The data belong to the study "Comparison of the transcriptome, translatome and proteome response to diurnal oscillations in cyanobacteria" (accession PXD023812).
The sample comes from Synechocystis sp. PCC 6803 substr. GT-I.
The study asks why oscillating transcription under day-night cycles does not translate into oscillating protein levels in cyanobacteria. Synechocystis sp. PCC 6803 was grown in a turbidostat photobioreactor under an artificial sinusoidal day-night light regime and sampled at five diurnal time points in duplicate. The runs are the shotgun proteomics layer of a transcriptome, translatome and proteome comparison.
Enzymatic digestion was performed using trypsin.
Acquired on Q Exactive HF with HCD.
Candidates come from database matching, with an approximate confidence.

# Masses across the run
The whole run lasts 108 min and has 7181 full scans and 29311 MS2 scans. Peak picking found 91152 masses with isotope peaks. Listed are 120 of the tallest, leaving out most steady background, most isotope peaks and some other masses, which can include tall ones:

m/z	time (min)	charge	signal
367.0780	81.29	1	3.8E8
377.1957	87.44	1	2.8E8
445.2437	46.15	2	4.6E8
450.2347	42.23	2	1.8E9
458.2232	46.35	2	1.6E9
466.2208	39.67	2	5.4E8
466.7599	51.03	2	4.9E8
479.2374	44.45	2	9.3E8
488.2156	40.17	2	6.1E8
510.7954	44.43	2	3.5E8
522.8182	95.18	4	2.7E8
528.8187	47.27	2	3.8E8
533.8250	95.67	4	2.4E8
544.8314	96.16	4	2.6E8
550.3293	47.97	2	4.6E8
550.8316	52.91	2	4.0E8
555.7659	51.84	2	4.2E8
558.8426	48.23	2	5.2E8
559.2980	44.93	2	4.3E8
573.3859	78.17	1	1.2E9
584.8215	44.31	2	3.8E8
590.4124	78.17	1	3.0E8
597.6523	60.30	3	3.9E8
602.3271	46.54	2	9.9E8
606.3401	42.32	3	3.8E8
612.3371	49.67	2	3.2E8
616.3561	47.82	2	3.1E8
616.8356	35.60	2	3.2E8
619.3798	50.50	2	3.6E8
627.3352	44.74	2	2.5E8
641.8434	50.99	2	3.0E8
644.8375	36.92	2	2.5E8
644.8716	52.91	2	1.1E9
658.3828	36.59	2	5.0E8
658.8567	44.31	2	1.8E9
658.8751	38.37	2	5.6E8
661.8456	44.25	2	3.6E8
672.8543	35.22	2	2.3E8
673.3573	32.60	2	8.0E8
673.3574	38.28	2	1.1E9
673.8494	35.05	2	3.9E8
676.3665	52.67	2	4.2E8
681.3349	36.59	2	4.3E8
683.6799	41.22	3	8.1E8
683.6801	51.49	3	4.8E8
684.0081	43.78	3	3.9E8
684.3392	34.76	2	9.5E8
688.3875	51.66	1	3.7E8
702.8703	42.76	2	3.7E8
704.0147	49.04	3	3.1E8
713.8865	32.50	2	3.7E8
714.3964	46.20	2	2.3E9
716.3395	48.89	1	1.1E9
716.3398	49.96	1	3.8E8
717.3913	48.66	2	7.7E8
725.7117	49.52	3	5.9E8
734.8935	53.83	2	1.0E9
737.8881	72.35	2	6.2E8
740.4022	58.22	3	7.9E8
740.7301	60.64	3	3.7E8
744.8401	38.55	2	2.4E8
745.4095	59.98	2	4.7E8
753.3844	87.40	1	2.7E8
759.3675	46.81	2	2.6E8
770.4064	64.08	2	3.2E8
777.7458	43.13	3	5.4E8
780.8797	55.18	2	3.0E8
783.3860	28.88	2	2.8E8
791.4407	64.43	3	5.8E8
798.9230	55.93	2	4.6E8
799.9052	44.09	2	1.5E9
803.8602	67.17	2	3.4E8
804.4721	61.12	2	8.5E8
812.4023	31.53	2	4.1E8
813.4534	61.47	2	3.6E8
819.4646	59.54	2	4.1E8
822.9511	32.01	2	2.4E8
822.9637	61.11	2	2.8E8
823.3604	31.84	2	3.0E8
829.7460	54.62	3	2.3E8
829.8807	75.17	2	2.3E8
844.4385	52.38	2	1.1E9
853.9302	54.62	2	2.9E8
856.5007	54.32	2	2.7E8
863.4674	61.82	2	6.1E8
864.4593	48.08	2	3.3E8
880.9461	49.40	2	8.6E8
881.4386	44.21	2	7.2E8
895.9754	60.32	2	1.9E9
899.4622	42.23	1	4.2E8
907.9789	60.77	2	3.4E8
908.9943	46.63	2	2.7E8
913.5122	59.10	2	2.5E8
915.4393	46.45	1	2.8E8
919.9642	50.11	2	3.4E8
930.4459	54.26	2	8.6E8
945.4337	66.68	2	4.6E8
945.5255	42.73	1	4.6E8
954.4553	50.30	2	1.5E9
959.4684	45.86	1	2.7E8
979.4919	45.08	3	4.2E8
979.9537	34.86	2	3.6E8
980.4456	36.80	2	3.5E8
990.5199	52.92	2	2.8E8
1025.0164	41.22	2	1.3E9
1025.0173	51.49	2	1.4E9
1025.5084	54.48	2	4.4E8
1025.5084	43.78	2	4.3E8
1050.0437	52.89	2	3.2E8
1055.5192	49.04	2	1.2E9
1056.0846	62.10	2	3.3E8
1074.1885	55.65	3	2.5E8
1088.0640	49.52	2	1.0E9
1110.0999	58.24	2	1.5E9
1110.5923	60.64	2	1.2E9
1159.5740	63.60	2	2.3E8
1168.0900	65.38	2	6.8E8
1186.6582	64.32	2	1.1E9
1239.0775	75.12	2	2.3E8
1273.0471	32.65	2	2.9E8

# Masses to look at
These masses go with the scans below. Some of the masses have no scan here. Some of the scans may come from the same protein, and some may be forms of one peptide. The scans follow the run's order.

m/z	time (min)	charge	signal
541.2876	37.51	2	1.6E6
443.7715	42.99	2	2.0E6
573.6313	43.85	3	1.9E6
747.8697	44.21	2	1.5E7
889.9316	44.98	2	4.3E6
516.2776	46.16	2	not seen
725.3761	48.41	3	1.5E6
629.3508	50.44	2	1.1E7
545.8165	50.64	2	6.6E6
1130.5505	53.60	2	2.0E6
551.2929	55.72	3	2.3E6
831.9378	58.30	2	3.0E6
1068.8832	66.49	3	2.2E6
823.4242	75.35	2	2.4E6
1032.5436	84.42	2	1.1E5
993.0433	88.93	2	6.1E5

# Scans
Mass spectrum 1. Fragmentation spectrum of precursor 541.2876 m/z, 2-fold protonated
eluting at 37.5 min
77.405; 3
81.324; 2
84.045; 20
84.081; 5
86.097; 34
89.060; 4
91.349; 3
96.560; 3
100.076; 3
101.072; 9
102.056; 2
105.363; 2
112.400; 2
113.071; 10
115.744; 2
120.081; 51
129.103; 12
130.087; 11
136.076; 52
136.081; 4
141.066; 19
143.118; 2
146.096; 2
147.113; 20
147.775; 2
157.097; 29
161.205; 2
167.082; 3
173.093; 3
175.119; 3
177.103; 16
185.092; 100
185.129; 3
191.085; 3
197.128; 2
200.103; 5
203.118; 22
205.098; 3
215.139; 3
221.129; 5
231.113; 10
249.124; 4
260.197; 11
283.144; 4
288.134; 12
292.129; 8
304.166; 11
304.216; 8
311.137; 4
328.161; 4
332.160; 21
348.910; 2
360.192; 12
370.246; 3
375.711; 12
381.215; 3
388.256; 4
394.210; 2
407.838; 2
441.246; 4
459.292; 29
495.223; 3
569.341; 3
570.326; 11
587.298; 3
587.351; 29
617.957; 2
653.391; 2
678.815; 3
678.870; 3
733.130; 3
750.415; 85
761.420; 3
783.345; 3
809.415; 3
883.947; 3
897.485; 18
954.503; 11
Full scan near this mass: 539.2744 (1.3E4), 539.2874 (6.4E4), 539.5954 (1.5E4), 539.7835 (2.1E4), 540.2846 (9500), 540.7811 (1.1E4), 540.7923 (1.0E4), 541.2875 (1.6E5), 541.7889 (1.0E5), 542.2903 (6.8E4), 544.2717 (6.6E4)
Ions assigned: no ion series assigned
Ranking: not identified

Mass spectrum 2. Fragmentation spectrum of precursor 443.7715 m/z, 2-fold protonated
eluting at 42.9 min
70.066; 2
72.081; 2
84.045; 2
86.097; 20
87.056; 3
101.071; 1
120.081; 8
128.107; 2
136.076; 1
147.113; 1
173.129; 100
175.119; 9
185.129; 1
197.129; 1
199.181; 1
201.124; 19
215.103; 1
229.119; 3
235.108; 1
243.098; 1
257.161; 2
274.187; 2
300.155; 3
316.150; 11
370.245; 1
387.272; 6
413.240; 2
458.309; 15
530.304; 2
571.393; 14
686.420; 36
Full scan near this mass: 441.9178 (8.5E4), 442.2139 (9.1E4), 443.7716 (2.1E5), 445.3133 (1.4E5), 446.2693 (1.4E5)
Ions assigned: 173.13 is a2+ | 686.42 is y6+ | 86.10 is imm(L/I) | 201.12 is b2+ | 458.31 is y4+ | 571.39 is y5+ | 316.15 is b3+ | 175.12 is y1+ | 387.27 is y3+ | 300.16 is int DLA | 229.12 is int ID | 274.19 is y2+ | 72.08 is imm(V) | 257.16 is y2-NH3+ | 413.24 is int IDLA | 370.25 is y3-NH3+ | 185.13 is int LA
Ranking: {"SIDLALVR": "near certain, 99%"}
Source protein: Sll0487 protein (sll0487, Q55818)

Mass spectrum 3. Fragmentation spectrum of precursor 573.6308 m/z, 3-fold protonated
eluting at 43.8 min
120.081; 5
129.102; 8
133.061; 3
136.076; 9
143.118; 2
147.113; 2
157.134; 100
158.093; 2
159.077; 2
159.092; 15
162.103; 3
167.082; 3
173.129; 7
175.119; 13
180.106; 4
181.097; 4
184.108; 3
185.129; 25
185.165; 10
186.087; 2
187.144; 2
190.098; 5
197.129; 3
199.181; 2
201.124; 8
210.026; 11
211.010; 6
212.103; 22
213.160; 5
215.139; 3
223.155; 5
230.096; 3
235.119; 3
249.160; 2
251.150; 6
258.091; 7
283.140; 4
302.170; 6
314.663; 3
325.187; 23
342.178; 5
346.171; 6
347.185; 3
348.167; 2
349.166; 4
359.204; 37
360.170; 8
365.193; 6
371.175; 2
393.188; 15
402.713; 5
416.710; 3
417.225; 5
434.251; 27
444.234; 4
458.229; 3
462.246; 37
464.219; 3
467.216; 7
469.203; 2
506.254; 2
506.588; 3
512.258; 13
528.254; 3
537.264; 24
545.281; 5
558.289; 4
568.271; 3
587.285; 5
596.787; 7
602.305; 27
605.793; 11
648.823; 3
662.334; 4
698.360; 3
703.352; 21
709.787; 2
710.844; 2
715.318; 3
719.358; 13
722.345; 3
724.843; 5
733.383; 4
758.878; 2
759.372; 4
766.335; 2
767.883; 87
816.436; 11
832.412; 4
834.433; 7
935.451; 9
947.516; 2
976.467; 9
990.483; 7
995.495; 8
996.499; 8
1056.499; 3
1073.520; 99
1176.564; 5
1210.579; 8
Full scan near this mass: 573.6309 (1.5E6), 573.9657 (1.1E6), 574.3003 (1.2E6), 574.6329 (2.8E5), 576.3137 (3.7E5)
Ions assigned: 157.13 is a2+ | 1073.52 is y9+ | 767.88 is y13++ | 462.25 is int PNLH | 359.20 is y3+ | 602.31 is y5+ | 185.13 is b2+ | 537.26 is y9++ | 325.19 is int LPN | 212.10 is int PN | 703.35 is y6+ | 159.09 is imm(W) | 175.12 is y1+ | 512.26 is y13+++ | 719.36 is y12++ | 816.44 is y7+ | 605.79 is y10++ | 976.47 is y8+ | 1210.58 is y10+ | 258.09 is int PC(cam) | 596.79 is y10-H2O++ | 251.15 is int LH | 365.19 is int NLH | 223.16 is int LH-CO | 545.28 is y4+ | 342.18 is y3-NH3+ | 180.11 is y3++ | 662.33 is y11++ | 759.37 is y13-NH3++ | 197.13 is int LT-H2O | 715.32 is int PC(cam)LTGW | 184.11 is int PN-CO | 230.10 is int PC(cam)-CO | 235.12 is int HP | 215.14 is int LT | 528.25 is y4-NH3+ | 1056.50 is y9-NH3+ | 758.88 is y13-H2O++ | 371.18 is int PC(cam)L | 159.08 is int TG | 187.14 is int LT-CO | 710.84 is y12-NH3++ | 158.09 is y1-NH3+
Ranking: {"ALPNLHPC(cam)LTGWPSR": "near certain, 99%"}
Source protein: Sll0487 protein (sll0487, Q55818)

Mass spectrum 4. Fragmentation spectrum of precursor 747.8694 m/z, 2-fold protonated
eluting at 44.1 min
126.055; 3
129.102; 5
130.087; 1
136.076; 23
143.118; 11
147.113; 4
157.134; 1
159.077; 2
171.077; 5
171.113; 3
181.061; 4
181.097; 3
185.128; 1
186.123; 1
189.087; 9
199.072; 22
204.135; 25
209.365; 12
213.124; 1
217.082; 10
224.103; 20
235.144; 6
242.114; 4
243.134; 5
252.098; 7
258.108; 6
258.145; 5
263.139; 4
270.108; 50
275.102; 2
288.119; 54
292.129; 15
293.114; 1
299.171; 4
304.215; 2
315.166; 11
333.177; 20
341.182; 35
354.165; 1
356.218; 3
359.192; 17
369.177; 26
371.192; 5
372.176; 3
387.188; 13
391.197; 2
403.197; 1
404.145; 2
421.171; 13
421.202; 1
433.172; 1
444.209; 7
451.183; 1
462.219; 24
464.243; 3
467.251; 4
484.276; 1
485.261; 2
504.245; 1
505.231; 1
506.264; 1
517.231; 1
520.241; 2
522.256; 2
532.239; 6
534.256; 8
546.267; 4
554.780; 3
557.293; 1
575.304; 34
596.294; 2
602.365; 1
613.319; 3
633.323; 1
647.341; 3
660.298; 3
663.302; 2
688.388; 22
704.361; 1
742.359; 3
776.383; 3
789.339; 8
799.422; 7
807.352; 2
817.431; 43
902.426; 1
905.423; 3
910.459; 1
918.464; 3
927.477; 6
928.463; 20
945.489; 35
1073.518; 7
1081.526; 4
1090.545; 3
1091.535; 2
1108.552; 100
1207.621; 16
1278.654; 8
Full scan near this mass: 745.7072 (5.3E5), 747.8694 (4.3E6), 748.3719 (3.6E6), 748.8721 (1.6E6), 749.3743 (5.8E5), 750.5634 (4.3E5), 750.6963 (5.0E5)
Ions assigned: 1108.55 is y9+ | 288.12 is b3+ | 270.11 is b3-H2O+ | 817.43 is y7+ | 945.49 is y8+ | 575.30 is y5+ | 369.18 is b4-H2O+ | 204.14 is y2+ | 462.22 is y4+ | 136.08 is imm(Y) | 199.07 is b2-H2O+ | 688.39 is y6+ | 928.46 is y8-NH3+ | 333.18 is y3+ | 359.19 is a4+ | 1207.62 is y10+ | 292.13 is int YQ | 387.19 is b4+ | 421.17 is int YQE | 143.12 is int AV-CO | 315.17 is y3-H2O+ | 217.08 is b2+ | 189.09 is a2+ | 1278.65 is y11+ | 534.26 is int YQEI | 789.34 is b7-H2O+ | 444.21 is y4-H2O+ | 799.42 is y7-H2O+ | 258.11 is int QE | 927.48 is y8-H2O+ | 235.14 is int VY-CO | 532.24 is b5-H2O+ | 371.19 is int QEI | 258.15 is int SAV | 243.13 is int EI | 129.10 is y1-H2O+ | 546.27 is y9-NH3++ | 147.11 is y1+ | 263.14 is int VY | 554.78 is y9++ | 171.11 is int AV | 464.24 is y8-H2O++ | 372.18 is int LEE | 1090.55 is y9-H2O+ | 660.30 is b6-H2O+ | 356.22 is int EIL | 520.24 is int VYQE | 391.20 is int VYQ | 807.35 is b7+ | 159.08 is int SA | 1091.54 is y9-NH3+ | 485.26 is int EILE | 484.28 is int QEIL | 902.43 is b8-H2O+ | 557.29 is y5-H2O+ | 186.12 is y2-H2O+ | 130.09 is y1-NH3+ | 354.17 is int LEE-H2O
Ranking: {"ESAVYQEILEEGK": "near certain, 99%"}
Source protein: Slr5082 protein (slr5082, Q6ZEP8)

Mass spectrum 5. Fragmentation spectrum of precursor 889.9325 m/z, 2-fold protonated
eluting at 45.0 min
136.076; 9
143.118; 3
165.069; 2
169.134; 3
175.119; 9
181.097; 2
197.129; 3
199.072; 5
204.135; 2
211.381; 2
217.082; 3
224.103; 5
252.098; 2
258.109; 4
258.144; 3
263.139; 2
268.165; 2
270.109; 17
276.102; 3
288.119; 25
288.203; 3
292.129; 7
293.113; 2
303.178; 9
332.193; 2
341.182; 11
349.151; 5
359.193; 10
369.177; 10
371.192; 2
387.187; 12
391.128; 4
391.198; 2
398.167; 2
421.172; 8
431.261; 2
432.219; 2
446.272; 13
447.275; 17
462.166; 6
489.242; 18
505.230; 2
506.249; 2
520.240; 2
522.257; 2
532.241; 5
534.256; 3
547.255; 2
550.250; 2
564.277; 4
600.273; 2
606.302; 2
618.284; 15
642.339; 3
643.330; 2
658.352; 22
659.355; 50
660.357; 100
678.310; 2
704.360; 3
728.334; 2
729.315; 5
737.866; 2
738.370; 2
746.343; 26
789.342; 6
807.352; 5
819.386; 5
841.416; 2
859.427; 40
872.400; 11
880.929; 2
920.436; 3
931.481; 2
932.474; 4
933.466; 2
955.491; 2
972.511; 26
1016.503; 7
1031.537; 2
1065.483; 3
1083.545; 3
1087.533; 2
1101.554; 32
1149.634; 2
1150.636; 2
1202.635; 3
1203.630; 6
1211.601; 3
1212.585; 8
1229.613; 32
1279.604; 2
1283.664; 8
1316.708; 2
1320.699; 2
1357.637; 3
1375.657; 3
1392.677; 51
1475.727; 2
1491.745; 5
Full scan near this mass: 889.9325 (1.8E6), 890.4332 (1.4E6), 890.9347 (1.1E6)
Ions assigned: 1392.68 is y11+ | 859.43 is y7+ | 1101.55 is y9+ | 1229.61 is y10+ | 972.51 is y8+ | 746.34 is y6+ | 288.12 is b3+ | 489.24 is y4+ | 270.11 is b3-H2O+ | 618.28 is y5+ | 387.19 is b4+ | 369.18 is b4-H2O+ | 359.19 is a4+ | 136.08 is imm(Y) | 303.18 is y2+ | 175.12 is y1+ | 421.17 is int YQE | 1212.59 is y10-NH3+ | 292.13 is int YQ | 1016.50 is b9-NH3+ | 789.34 is b7-H2O+ | 729.32 is y6-NH3+ | 1491.75 is y12+ | 532.24 is b5-H2O+ | 199.07 is b2-H2O+ | 807.35 is b7+ | 258.11 is int QE | 1375.66 is y11-NH3+ | 1083.55 is y9-H2O+ | 1211.60 is y10-H2O+ | 217.08 is b2+ | 258.14 is int SAV | 920.44 is b8+ | 534.26 is int YQEI | 432.22 is y3+ | 678.31 is b6+ | 371.19 is int QEI | 738.37 is y12-NH3++ iso1 | 550.25 is b5+ | 522.26 is a5+ | 263.14 is int VY | 728.33 is y6-H2O+ | 606.30 is y10-H2O++ | 841.42 is y7-H2O+ | 520.24 is int VYQE | 737.87 is y12-NH3++ | 880.93 is parent-H2O++ | 955.49 is y8-NH3+ | 391.20 is int VYQ | 600.27 is y5-H2O+
Ranking: {"ESAVYQEILQEGEQR": "near certain, 99%"}
Source protein: a variant or close relative of Slr5082 protein (slr5082, Q6ZEP8)

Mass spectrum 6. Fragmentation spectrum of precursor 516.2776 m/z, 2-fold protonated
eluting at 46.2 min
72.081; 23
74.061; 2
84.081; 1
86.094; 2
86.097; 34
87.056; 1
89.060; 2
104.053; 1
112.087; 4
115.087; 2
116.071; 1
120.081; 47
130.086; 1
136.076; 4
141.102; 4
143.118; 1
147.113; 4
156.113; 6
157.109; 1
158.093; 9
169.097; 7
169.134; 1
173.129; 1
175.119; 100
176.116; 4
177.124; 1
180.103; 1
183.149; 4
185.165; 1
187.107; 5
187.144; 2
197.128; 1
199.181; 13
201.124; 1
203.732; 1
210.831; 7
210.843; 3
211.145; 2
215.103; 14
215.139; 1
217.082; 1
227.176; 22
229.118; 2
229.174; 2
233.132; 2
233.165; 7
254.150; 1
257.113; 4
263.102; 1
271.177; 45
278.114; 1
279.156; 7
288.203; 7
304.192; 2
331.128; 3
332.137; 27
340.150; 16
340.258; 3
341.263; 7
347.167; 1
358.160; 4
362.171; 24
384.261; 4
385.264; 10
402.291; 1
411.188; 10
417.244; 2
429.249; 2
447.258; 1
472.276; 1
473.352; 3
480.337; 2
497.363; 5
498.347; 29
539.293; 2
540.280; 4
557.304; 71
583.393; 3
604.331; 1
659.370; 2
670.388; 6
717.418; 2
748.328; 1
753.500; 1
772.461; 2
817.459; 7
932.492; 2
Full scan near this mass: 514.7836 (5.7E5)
Ions assigned: 175.12 is y1+ | 557.30 is y5+ | 120.08 is imm(F) | 86.10 is imm(L/I) | 362.17 is b3+ | 72.08 is imm(V) | 215.10 is b2+ | 158.09 is y1-NH3+ | 279.16 is y5++ | 817.46 is y7+ | 670.39 is y6+ | 187.11 is a2+ | 112.09 is imm(R-NH3) | 183.15 is int IP-CO | 540.28 is y5-NH3+ | 932.49 is y8+ | 539.29 is y5-H2O+ | 211.15 is int IP | 263.10 is int DF | 347.17 is y3+ | 157.11 is y1-H2O+
Ranking: {"VDFIPIGDR": "near certain, 99%"}
Source protein: Slr1150 protein (slr1150, P73279)

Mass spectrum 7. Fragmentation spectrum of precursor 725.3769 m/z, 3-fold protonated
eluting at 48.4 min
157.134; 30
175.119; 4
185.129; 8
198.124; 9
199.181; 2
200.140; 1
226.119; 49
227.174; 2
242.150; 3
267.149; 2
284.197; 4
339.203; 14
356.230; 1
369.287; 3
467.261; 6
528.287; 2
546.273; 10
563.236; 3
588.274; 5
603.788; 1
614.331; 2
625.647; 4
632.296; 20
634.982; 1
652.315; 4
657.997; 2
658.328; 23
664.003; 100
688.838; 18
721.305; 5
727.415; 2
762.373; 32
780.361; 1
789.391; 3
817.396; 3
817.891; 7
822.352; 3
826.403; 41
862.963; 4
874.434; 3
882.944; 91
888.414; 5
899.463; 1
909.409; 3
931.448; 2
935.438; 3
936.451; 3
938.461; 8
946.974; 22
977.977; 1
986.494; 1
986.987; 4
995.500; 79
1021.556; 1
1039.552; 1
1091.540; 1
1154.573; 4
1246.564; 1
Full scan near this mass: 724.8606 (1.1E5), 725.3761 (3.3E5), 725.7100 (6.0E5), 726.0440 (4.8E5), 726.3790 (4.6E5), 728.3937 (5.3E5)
Ions assigned: 664.00 is y18+++ | 882.94 is y16++ | 995.50 is y18++ | 226.12 is int PQ | 826.40 is y15++ | 762.37 is y14++ | 157.13 is a2+ | 946.97 is y17++ | 632.30 is y12++ | 688.84 is y13++ | 339.20 is int IPQ | 546.27 is y10++ | 198.12 is int PQ-CO | 185.13 is b2+ | 938.46 is y17-NH3++ | 817.89 is y15-NH3++ | 467.26 is int PQLQ | 721.31 is y7+ | 986.99 is y18-NH3++ | 175.12 is y1+ | 822.35 is y8+ | 242.15 is int QL | 935.44 is y9+ | 874.43 is y16-NH3++ | 817.40 is y15-H2O++ | 563.24 is y5+ | 614.33 is int PQLQF | 727.42 is b13++ | 1246.56 is y12-NH3+ | 986.49 is y18-H2O++ | 1091.54 is y10+ | 603.79 is y11++
Ranking: {"AIPQLQFLGDRLTGTGGC(cam)NR": "near certain, 99%"}
Source protein: Slr0841 protein (slr0841, Q55426)

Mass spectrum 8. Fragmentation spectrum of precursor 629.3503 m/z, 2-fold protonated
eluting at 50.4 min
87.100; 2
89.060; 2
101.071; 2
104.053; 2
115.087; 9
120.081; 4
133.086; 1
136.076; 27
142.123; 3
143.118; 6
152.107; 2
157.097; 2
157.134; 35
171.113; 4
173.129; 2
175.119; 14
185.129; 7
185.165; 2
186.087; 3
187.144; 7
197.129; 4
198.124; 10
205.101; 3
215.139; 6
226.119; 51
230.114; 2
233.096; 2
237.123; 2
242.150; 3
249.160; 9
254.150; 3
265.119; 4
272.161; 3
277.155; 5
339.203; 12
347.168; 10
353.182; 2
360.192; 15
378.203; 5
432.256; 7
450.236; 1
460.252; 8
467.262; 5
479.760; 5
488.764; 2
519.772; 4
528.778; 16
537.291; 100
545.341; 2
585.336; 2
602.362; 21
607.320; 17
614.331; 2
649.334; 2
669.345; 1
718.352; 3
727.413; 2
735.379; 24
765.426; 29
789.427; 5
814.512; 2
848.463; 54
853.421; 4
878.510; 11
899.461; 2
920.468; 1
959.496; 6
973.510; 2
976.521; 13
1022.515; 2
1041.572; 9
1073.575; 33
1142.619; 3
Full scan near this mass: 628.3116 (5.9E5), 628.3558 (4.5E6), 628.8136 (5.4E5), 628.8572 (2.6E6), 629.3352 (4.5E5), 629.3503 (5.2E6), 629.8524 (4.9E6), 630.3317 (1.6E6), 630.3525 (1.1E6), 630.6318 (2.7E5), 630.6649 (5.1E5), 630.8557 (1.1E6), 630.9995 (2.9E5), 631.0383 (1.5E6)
Relative to scan 7, this peptide measures about 916.42 Da lighter. The peaks in common include scan 7's b2+ and y1+. Moved by the same mass, divided by the ion's charge: that scan's y17++ to 488.76 (y8++ here), y18++ to 537.29 (y9++ here).
Ions assigned: 537.29 is y9++ | 848.46 is y7+ | 226.12 is int PQ | 157.13 is a2+ | 1073.58 is y9+ | 735.38 is y6+ | 607.32 is y5+ | 528.78 is y9-NH3++ | 175.12 is y1+ | 976.52 is y8+ | 339.20 is int IPQ | 198.12 is int PQ-CO | 347.17 is y3+ | 460.25 is y4+ | 185.13 is b2+ | 143.12 is int LG-CO | 959.50 is y8-NH3+ | 467.26 is int PQLQ | 479.76 is y8-H2O++ | 171.11 is int LG | 120.08 is imm(F) | 718.35 is y6-NH3+ | 242.15 is int QL | 101.07 is imm(Q) | 614.33 is int PQLQF | 488.76 is y8++ | 727.41 is int PQLQFL
Ranking: {"AIPQLQFLGDR": "near certain, 99%"}
Source protein: Slr0841 protein (slr0841, Q55426)

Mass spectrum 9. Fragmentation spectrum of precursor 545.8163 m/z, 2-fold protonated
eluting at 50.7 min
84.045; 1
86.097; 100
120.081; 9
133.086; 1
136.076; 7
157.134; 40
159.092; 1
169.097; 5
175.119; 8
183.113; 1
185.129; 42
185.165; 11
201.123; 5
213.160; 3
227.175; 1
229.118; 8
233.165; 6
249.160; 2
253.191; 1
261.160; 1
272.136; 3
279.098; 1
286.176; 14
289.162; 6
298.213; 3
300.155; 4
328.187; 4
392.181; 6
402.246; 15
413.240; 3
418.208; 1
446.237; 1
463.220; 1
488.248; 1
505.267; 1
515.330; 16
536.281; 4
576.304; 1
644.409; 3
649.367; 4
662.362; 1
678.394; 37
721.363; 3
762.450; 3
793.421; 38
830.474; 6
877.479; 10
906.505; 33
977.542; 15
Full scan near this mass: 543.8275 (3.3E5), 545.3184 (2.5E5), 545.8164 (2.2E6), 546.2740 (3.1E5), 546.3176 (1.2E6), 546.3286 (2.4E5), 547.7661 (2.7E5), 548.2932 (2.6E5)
Ions assigned: 86.10 is imm(L/I) | 185.13 is b2+ | 157.13 is a2+ | 793.42 is y6+ | 678.39 is y5+ | 906.51 is y7+ | 515.33 is y4+ | 402.25 is y3+ | 977.54 is y8+ | 229.12 is int LD | 175.12 is y1+ | 136.08 is imm(Y) | 289.16 is y2+ | 392.18 is int LDY | 201.12 is int LD-CO | 300.16 is int ALD | 413.24 is b4+ | 272.14 is y2-NH3+ | 298.21 is b3+ | 463.22 is int ALDY | 227.18 is int LI | 505.27 is int LDYL | 576.30 is b5+ | 279.10 is int DY
Ranking: {"LALDYLINR": "near certain, 99%"}
Source protein: Slr0106 protein (slr0106, Q55877)

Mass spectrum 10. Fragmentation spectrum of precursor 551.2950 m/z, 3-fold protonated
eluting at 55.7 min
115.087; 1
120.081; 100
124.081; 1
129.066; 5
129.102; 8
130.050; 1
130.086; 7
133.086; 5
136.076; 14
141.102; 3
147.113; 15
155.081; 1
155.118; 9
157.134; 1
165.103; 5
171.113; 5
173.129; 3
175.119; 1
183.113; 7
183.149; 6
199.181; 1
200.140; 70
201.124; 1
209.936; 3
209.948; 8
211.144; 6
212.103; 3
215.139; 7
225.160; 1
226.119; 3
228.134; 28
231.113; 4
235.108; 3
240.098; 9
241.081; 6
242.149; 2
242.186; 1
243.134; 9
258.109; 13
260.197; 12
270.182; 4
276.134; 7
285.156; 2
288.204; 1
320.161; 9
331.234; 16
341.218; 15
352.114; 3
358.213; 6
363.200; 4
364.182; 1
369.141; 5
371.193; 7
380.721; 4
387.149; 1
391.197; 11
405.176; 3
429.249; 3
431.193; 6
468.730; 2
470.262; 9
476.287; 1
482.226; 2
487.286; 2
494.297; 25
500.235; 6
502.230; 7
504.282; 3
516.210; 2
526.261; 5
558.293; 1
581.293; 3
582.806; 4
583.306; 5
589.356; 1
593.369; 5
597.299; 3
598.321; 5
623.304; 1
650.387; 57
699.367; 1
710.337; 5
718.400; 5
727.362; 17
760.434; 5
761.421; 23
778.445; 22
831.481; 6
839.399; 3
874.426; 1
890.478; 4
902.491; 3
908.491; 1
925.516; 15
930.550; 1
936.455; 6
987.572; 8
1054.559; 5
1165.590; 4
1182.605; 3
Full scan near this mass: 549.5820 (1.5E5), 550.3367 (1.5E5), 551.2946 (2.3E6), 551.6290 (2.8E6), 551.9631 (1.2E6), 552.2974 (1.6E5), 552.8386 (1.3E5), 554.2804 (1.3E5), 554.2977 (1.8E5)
Ions assigned: 120.08 is imm(F) | 200.14 is a2+ | 650.39 is y6+ | 228.13 is b2+ | 494.30 is y4+ | 761.42 is y7-NH3+ | 778.45 is y7+ | 727.36 is b6+ | 331.23 is y3+ | 147.11 is y1+ | 925.52 is y8+ | 341.22 is b3+ | 136.08 is imm(Y) | 258.11 is int EQ | 260.20 is y2+ | 391.20 is int GVYA | 240.10 is int EQ-H2O | 243.13 is int LE | 320.16 is int GVY | 470.26 is b4+ | 129.10 is y1-H2O+ | 371.19 is int LEQ | 130.09 is y1-NH3+ | 215.14 is int LE-CO | 276.13 is int FQ | 500.24 is int LEQE | 1054.56 is y9+ | 598.32 is b5+ | 369.14 is int EQE-H2O | 593.37 is y5+ | 583.31 is y10-H2O++ iso1 | 710.34 is b6-NH3+ | 582.81 is y10-H2O++ | 1165.59 is y10-NH3+ | 235.11 is int YA | 405.18 is int QEF | 1182.61 is y10+ | 581.29 is b5-NH3+ | 285.16 is int QGV | 699.37 is a6+ | 476.29 is y4-H2O+ | 387.15 is int EQE | 874.43 is b7+ | 908.49 is y8-NH3+ | 242.19 is y2-H2O+
Ranking: {"NILEQEFQGVYALK": "near certain, 99%"}
Source protein: Circadian clock oscillator protein KaiB1 (kaiB1, P74645)

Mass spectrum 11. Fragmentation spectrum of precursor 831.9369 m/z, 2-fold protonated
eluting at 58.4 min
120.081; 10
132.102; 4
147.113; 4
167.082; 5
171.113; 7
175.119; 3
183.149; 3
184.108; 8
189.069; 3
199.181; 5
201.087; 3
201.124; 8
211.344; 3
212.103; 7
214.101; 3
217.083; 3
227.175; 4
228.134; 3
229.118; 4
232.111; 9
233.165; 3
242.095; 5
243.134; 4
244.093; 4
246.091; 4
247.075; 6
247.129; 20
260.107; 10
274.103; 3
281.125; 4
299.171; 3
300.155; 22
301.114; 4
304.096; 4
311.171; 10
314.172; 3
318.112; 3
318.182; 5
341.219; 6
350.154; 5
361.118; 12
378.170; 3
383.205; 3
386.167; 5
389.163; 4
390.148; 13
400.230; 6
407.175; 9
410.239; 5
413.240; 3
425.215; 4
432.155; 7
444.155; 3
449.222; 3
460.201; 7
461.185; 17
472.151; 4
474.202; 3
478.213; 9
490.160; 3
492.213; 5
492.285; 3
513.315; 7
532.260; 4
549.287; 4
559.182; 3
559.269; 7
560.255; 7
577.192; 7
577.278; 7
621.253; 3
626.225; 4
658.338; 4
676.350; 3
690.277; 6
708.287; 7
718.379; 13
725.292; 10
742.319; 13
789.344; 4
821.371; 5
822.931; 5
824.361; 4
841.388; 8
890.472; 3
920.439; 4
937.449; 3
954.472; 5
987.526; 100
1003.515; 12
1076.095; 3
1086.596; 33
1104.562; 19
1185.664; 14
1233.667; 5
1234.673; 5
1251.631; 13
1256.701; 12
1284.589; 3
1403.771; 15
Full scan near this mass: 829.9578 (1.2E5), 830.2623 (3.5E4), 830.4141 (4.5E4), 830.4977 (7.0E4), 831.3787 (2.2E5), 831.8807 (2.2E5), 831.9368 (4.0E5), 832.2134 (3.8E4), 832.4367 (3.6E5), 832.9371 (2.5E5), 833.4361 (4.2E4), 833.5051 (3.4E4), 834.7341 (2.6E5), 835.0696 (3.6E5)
Ions assigned: 987.53 is y8+ | 1086.60 is y9+ | 461.19 is b4-NH3+ | 1403.77 is y12+ | 1185.66 is y10+ | 390.15 is b3-NH3+ | 1003.52 is b9-H2O+ | 1256.70 is y11+ | 260.11 is b2+ | 120.08 is imm(F) | 407.18 is b3+ | 478.21 is b4+ | 232.11 is a2+ | 460.20 is b4-H2O+ | 577.28 is b5+ | 560.26 is b5-NH3+ | 559.27 is b5-H2O+ | 513.32 is y4+ | 400.23 is y3+ | 318.18 is int FAV | 822.93 is parent-H2O++ | 350.15 is int MFA | 242.10 is b2-H2O+ | 243.13 is int EL | 658.34 is b6-H2O+ | 389.16 is b3-H2O+ | 549.29 is a5+ | 175.12 is y1+ | 383.21 is y3-NH3+ | 449.22 is int MFAV | 890.47 is y7+ | 676.35 is b6+
Ranking: {"QMFAVVPFTELPQR": "near certain, 99%"}
Source protein: Slr1150 protein (slr1150, P73279)
Probably co-isolated: LGELFTGDLPETMIK, 2+, precursor 832.43. Ions: 147.11 is y1+ | 171.11 is b2+ | 300.16 is b3+ | 413.24 is b4+ | 492.29 is y4+ | 718.38 is b7+ | 1104.56 is y10+ | 1251.63 is y11+

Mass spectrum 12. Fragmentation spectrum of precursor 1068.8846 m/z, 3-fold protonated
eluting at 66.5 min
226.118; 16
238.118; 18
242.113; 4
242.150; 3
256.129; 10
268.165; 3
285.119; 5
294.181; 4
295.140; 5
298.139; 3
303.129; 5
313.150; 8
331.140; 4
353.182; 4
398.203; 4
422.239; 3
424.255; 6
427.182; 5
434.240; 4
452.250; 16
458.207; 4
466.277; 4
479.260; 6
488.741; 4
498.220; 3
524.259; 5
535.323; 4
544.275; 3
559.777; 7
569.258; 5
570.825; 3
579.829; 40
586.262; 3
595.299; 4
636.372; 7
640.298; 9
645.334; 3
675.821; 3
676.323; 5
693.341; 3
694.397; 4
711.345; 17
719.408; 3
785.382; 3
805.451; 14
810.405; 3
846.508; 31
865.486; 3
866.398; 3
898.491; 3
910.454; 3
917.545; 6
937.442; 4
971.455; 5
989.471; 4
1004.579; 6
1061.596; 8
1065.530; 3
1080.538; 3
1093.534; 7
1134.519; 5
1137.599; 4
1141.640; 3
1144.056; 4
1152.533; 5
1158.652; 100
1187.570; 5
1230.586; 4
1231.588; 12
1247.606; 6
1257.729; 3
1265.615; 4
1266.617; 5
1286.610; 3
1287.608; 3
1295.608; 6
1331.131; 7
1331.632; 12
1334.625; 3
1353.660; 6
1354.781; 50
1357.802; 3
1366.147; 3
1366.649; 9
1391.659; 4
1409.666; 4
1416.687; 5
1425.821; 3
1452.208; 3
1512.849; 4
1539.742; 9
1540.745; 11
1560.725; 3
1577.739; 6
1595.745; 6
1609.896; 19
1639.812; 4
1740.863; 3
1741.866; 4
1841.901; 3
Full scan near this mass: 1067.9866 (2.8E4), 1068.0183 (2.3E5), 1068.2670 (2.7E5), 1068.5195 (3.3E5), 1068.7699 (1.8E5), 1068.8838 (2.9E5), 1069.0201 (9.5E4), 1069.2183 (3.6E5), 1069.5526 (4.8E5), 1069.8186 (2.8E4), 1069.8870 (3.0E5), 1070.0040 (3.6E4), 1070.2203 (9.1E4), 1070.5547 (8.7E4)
Ions assigned: 1158.65 is y11+ | 1354.78 is y13+ | 579.83 is y11++ | 846.51 is y7+ | 1609.90 is y16+ | 238.12 is int PSA-H2O | 452.25 is int PSAPV | 805.45 is y16++ | 256.13 is int PSA | 313.15 is int PGSA | 1061.60 is y10+ | 636.37 is y5+ | 1595.75 is b14+ | 917.55 is y8+ | 1004.58 is y9+ | 1247.61 is b11-H2O+ | 1577.74 is b14-H2O+ | 1152.53 is b10+ | 1134.52 is b10-H2O+ | 971.46 is b9-H2O+ | 285.12 is b3-H2O+ | 1266.62 is b11+ iso1 | 303.13 is b3+ | 1391.66 is b13-H2O+ | 294.18 is y2+ | 353.18 is int PSAP | 1409.67 is b13+ | 1265.62 is b11+ | 535.32 is y4+ | 331.14 is int SGW | 1512.85 is y15+ | 398.20 is b4-H2O+ | 989.47 is b9+ | 242.11 is int PGS | 242.15 is int LQ | 1257.73 is y12+ | 1425.82 is y14+ | 544.28 is b5+ | 570.83 is y11-H2O++ | 785.38 is b8-H2O+ | 422.24 is y3+ | 1334.63 is b12-H2O+ | 268.17 is y4++ | 898.49 is y17++
Ranking: {"SQSLQGTTWYISGWPSAPVPGSAPITLQFK": "near certain, 99%"}
Source protein: Slr0841 protein (slr0841, Q55426)

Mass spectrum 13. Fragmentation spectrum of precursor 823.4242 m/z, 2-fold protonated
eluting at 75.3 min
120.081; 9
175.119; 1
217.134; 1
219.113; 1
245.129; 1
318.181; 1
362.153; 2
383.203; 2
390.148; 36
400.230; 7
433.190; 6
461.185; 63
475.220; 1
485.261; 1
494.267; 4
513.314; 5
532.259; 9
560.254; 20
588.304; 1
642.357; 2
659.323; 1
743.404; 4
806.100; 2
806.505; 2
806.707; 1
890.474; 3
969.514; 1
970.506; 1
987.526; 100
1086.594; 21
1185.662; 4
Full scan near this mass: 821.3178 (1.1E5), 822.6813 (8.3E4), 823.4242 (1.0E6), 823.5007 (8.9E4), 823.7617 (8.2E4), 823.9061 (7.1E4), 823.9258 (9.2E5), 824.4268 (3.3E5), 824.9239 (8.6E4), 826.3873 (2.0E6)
Relative to scan 11, this peptide measures about 17.03 Da lighter. Shared peaks include scan 11's y1+, y3+, y4+, y7+, y8+, y9+ and y10+. Shifted by that mass: scan 11's b3+ to 390.15, b4+ to 461.19, b5+ to 560.25, b6+ to 659.32.
Ions assigned: 987.53 is y8+ | 461.19 is b4+ | 390.15 is b3+ | 1086.59 is y9+ | 560.25 is b5+ | 120.08 is imm(F) | 532.26 is a5+ | 400.23 is y3+ | 433.19 is a4+ | 513.31 is y4+ | 494.27 is y8++ | 743.40 is y6+ | 1185.66 is y10+ | 890.47 is y7+ | 362.15 is a3+ | 383.20 is y3-NH3+ | 642.36 is y5+ | 475.22 is int PFTE | 588.30 is int PFTEL | 318.18 is int FAV | 485.26 is y8-H2O++ | 659.32 is b6+ | 970.51 is y8-NH3+ | 969.51 is y8-H2O+ | 175.12 is y1+ | 217.13 is int PF-CO | 219.11 is int FA | 245.13 is int PF
Ranking: {"(pyro)-QMFAVVPFTELPQR": "near certain, 99%"}
Source protein: Slr1150 protein (slr1150, P73279)

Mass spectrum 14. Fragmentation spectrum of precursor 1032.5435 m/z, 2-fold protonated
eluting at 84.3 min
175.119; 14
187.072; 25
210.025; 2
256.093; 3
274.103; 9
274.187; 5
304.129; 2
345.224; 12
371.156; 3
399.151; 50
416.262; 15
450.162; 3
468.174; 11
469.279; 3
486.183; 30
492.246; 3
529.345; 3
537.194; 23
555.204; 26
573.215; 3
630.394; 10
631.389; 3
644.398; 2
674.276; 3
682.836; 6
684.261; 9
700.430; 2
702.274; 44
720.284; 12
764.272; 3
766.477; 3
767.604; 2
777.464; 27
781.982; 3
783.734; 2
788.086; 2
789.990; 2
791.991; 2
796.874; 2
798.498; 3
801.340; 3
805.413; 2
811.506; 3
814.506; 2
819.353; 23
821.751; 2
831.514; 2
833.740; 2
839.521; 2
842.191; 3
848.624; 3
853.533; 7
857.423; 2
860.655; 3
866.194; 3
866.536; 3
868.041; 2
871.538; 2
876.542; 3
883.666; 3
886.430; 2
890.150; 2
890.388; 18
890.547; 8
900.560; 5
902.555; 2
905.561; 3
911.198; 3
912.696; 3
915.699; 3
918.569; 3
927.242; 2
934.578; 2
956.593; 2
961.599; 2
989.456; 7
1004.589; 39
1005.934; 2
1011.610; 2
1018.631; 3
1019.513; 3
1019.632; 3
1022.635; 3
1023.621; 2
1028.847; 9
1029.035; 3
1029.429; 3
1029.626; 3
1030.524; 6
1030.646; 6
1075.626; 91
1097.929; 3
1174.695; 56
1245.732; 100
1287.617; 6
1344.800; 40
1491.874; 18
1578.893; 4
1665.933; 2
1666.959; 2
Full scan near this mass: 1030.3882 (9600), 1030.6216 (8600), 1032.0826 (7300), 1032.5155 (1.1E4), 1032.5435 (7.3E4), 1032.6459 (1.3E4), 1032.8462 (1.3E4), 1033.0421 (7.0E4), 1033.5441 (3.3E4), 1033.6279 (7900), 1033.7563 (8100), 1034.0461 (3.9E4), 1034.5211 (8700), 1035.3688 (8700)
Ions assigned: 1245.73 is y12+ | 1075.63 is y10+ | 1174.70 is y11+ | 399.15 is b4+ | 702.27 is b7-H2O+ | 1344.80 is y13+ | 1004.59 is y9+ | 486.18 is b5+ | 777.46 is y7+ | 555.20 is b6-H2O+ | 187.07 is int GE | 819.35 is b8+ | 890.39 is b9+ | 1491.87 is y14+ | 416.26 is y4+ | 175.12 is y1+ | 345.22 is y3+ | 720.28 is b7+ | 468.17 is b5-H2O+ | 630.39 is y6+ | 274.10 is int GES | 890.55 is y8+ | 989.46 is b10+ | 1287.62 is b13+ | 274.19 is y2+ | 1578.89 is y15+ | 371.16 is a4+ | 801.34 is b8-H2O+ | 573.22 is b6+ | 256.09 is int GES-H2O | 529.35 is y5+ | 1665.93 is y16+
Ranking: {"(pyro)-QTGESSFVAVANIFTLAAVR": "near certain, 99%"}
Source protein: Slr0106 protein (slr0106, Q55877)

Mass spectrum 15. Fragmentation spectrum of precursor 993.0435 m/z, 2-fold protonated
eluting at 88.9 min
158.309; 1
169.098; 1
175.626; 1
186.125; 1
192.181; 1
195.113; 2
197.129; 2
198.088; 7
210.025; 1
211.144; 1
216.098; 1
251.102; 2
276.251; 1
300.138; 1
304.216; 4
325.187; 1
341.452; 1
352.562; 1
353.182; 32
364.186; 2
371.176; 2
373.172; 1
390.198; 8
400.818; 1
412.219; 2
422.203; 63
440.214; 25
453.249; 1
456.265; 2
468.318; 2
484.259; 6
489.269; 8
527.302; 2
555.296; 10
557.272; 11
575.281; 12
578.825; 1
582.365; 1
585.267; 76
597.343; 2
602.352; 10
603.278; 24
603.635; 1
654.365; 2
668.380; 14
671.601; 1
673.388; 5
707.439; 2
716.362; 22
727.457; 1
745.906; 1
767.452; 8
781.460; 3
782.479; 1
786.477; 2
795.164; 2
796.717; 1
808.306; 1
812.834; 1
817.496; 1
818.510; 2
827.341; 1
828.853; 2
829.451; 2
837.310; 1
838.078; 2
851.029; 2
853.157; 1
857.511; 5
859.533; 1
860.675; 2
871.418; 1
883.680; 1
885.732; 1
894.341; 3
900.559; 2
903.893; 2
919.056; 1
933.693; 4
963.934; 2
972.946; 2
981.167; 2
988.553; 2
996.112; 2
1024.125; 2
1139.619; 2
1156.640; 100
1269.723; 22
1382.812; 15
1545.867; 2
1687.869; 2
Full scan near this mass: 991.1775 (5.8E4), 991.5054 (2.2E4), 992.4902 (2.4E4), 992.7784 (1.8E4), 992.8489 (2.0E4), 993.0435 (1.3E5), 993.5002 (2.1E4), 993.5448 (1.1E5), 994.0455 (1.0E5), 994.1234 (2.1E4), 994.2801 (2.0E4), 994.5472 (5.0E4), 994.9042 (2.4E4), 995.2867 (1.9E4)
Ions assigned: 1156.64 is y11+ | 585.27 is b5-H2O+ | 422.20 is b4-H2O+ | 353.18 is b3+ | 440.21 is b4+ | 603.28 is b5+ | 716.36 is b6+ | 1269.72 is y12+ | 1382.81 is y13+ | 575.28 is a5+ | 602.35 is y5+ | 555.30 is int PAMALA | 390.20 is y3+ | 489.27 is y4+ | 198.09 is int QS-H2O | 484.26 is int PAMAL | 673.39 is y6+ | 857.51 is y8+ | 1545.87 is y14+ | 786.48 is y7+ | 412.22 is a4+ | 251.10 is int SY | 829.45 is b7+ | 371.18 is int PAMA | 1139.62 is y11-NH3+ | 364.19 is int SYL | 988.55 is y9+ | 197.13 is a2+ | 216.10 is int QS | 325.19 is a3+ | 578.83 is y11++ | 373.17 is y3-NH3+ | 300.14 is int PAM | 169.10 is int PA | 211.14 is int LP
Ranking: {"(pyro)-QLQSYLLPAMALALVNEK": "near certain, 99%"}
Source protein: Sll0832 protein (sll0832, Q55417)

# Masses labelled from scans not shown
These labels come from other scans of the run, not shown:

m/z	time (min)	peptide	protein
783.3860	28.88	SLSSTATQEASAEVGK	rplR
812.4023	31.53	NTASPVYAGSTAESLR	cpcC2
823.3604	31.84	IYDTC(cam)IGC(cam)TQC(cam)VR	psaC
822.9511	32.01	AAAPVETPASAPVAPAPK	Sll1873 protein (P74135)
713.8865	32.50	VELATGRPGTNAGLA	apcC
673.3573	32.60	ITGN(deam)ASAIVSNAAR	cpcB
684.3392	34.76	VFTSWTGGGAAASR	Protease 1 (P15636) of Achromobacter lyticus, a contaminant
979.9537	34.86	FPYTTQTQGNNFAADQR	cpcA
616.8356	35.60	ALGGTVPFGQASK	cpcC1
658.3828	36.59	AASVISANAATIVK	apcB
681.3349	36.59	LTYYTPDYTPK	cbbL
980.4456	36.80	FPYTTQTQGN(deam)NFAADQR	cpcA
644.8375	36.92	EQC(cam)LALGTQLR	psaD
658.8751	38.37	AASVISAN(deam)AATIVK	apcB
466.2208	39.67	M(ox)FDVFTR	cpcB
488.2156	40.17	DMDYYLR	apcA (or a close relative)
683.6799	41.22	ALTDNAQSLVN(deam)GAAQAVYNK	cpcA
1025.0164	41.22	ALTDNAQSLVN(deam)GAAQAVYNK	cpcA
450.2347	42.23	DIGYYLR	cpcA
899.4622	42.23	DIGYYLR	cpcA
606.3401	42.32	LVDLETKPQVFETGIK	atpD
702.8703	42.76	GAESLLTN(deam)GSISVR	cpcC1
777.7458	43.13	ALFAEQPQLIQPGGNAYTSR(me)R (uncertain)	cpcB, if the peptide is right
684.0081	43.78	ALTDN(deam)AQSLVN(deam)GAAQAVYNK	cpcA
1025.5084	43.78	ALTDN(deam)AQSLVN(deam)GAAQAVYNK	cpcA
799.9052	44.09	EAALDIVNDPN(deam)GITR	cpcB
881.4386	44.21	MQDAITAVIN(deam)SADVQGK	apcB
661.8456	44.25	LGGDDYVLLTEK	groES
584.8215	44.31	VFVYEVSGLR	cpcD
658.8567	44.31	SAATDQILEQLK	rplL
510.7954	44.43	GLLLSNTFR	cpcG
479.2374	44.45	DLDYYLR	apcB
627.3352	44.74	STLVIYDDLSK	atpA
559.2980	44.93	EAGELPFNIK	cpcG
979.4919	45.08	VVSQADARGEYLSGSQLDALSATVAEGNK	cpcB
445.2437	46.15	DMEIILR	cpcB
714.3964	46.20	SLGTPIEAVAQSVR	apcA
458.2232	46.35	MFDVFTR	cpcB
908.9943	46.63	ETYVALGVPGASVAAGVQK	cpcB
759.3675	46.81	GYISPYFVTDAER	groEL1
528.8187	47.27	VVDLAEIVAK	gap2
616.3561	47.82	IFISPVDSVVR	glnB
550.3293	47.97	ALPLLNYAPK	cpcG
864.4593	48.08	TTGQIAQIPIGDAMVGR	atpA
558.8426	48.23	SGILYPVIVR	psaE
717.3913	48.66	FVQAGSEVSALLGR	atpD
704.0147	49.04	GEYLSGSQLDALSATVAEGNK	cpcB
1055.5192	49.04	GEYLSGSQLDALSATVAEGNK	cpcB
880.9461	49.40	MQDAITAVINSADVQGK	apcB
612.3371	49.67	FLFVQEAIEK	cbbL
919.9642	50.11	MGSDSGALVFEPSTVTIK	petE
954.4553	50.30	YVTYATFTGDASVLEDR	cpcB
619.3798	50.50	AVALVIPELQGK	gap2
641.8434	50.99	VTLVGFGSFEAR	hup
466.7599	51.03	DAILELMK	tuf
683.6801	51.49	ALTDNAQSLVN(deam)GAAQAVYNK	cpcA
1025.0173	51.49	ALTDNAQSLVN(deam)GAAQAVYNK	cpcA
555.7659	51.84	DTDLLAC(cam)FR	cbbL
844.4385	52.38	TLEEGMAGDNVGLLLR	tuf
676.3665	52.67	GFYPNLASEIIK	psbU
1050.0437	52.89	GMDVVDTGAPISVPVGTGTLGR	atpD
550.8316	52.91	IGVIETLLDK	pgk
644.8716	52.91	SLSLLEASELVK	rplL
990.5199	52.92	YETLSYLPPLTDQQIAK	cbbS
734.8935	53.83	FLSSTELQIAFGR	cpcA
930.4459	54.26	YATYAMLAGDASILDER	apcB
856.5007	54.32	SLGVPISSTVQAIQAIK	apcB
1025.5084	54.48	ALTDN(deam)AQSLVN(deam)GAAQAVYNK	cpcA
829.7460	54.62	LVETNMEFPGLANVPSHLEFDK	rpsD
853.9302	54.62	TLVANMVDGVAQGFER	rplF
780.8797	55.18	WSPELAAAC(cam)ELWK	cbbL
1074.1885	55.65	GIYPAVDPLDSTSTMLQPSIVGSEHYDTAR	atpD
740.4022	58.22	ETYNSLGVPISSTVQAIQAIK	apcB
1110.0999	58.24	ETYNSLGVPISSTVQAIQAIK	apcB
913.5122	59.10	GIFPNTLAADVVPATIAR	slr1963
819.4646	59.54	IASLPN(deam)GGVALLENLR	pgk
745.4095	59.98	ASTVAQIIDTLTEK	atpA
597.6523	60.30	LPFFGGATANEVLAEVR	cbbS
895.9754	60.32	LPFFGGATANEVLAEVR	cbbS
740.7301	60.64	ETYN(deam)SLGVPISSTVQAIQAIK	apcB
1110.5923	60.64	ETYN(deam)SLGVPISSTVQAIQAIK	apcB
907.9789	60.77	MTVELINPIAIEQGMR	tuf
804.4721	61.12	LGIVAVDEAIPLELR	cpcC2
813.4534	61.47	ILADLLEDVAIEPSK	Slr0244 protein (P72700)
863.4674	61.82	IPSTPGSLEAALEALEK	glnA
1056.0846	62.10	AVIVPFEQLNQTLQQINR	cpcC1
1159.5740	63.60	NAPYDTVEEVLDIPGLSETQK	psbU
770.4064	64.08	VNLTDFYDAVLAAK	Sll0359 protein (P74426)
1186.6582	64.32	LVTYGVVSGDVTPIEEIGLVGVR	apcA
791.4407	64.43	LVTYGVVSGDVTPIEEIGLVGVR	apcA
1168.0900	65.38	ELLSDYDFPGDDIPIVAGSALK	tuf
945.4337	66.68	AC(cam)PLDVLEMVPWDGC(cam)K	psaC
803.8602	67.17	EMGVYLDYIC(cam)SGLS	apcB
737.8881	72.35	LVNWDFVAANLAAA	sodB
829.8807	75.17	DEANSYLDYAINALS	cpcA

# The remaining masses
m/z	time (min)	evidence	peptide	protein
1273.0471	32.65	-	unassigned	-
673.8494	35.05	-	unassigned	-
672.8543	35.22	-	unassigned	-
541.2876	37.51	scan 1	unassigned	-
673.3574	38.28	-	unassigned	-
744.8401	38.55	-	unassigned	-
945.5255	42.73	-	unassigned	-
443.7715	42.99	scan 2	SIDLALVR	Sll0487 protein (Q55818)
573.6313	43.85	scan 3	ALPNLHPC(cam)LTGWPSR	Sll0487 protein (Q55818)
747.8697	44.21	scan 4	ESAVYQEILEEGK	Slr5082 protein (Q6ZEP8)
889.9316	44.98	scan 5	ESAVYQEILQEGEQR	a variant or close relative of Slr5082 protein (Q6ZEP8)
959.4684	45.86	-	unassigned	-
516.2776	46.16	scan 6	VDFIPIGDR	Slr1150 protein (P73279)
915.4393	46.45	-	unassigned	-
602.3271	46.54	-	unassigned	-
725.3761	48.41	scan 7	AIPQLQFLGDRLTGTGGC(cam)NR	Slr0841 protein (Q55426)
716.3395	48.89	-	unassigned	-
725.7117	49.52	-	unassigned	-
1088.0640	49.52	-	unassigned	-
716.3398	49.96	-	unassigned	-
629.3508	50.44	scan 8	AIPQLQFLGDR	Slr0841 protein (Q55426)
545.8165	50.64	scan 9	LALDYLINR	Slr0106 protein (Q55877)
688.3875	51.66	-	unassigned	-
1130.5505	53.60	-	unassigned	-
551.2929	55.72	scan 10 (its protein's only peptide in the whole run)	NILEQEFQGVYALK	kaiB1 (rests on one peptide)
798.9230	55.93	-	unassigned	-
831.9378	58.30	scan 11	QMFAVVPFTELPQR	Slr1150 protein (P73279)
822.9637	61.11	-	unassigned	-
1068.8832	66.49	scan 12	SQSLQGTTWYISGWPSAPVPGSAPITLQFK	Slr0841 protein (Q55426)
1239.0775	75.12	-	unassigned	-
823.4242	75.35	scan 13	(pyro)-QMFAVVPFTELPQR	Slr1150 protein (P73279)
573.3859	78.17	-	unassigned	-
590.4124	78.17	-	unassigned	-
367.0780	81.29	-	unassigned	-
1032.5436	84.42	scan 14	(pyro)-QTGESSFVAVANIFTLAAVR	Slr0106 protein (Q55877)
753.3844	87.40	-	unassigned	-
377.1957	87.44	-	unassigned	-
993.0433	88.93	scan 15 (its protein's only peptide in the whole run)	(pyro)-QLQSYLLPAMALALVNEK	Sll0832 protein (Q55417) (rests on one peptide)
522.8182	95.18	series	probably an ethoxylated polymer, in a series 44.026 Da apart in neutral mass	-
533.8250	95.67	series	probably an ethoxylated polymer, in a series 44.026 Da apart in neutral mass	-
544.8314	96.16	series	probably an ethoxylated polymer, in a series 44.026 Da apart in neutral mass	-

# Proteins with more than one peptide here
- Scans 2 and 3: 2 peptides of Sll0487 protein (sll0487, Q55818). These scans cover residues 324-338 and 382-389 of its 402 residues.
- Scans 4 and 5: 2 peptides of Slr5082 protein (slr5082, Q6ZEP8) or of its close relatives.
- Scans 6, 11 and 13: 2 peptides of Slr1150 protein (slr1150, P73279). These scans cover residues 49-62 and 137-145 of its 170 residues.
- Scans 7, 8 and 12: 3 peptides of Slr0841 protein (slr0841, Q55426). These scans cover residues 42-71 and 192-211 of its 291 residues.
- Scans 9 and 14: 2 peptides of Slr0106 protein (slr0106, Q55877). These scans cover residues 51-70 and 115-123 of its 234 residues.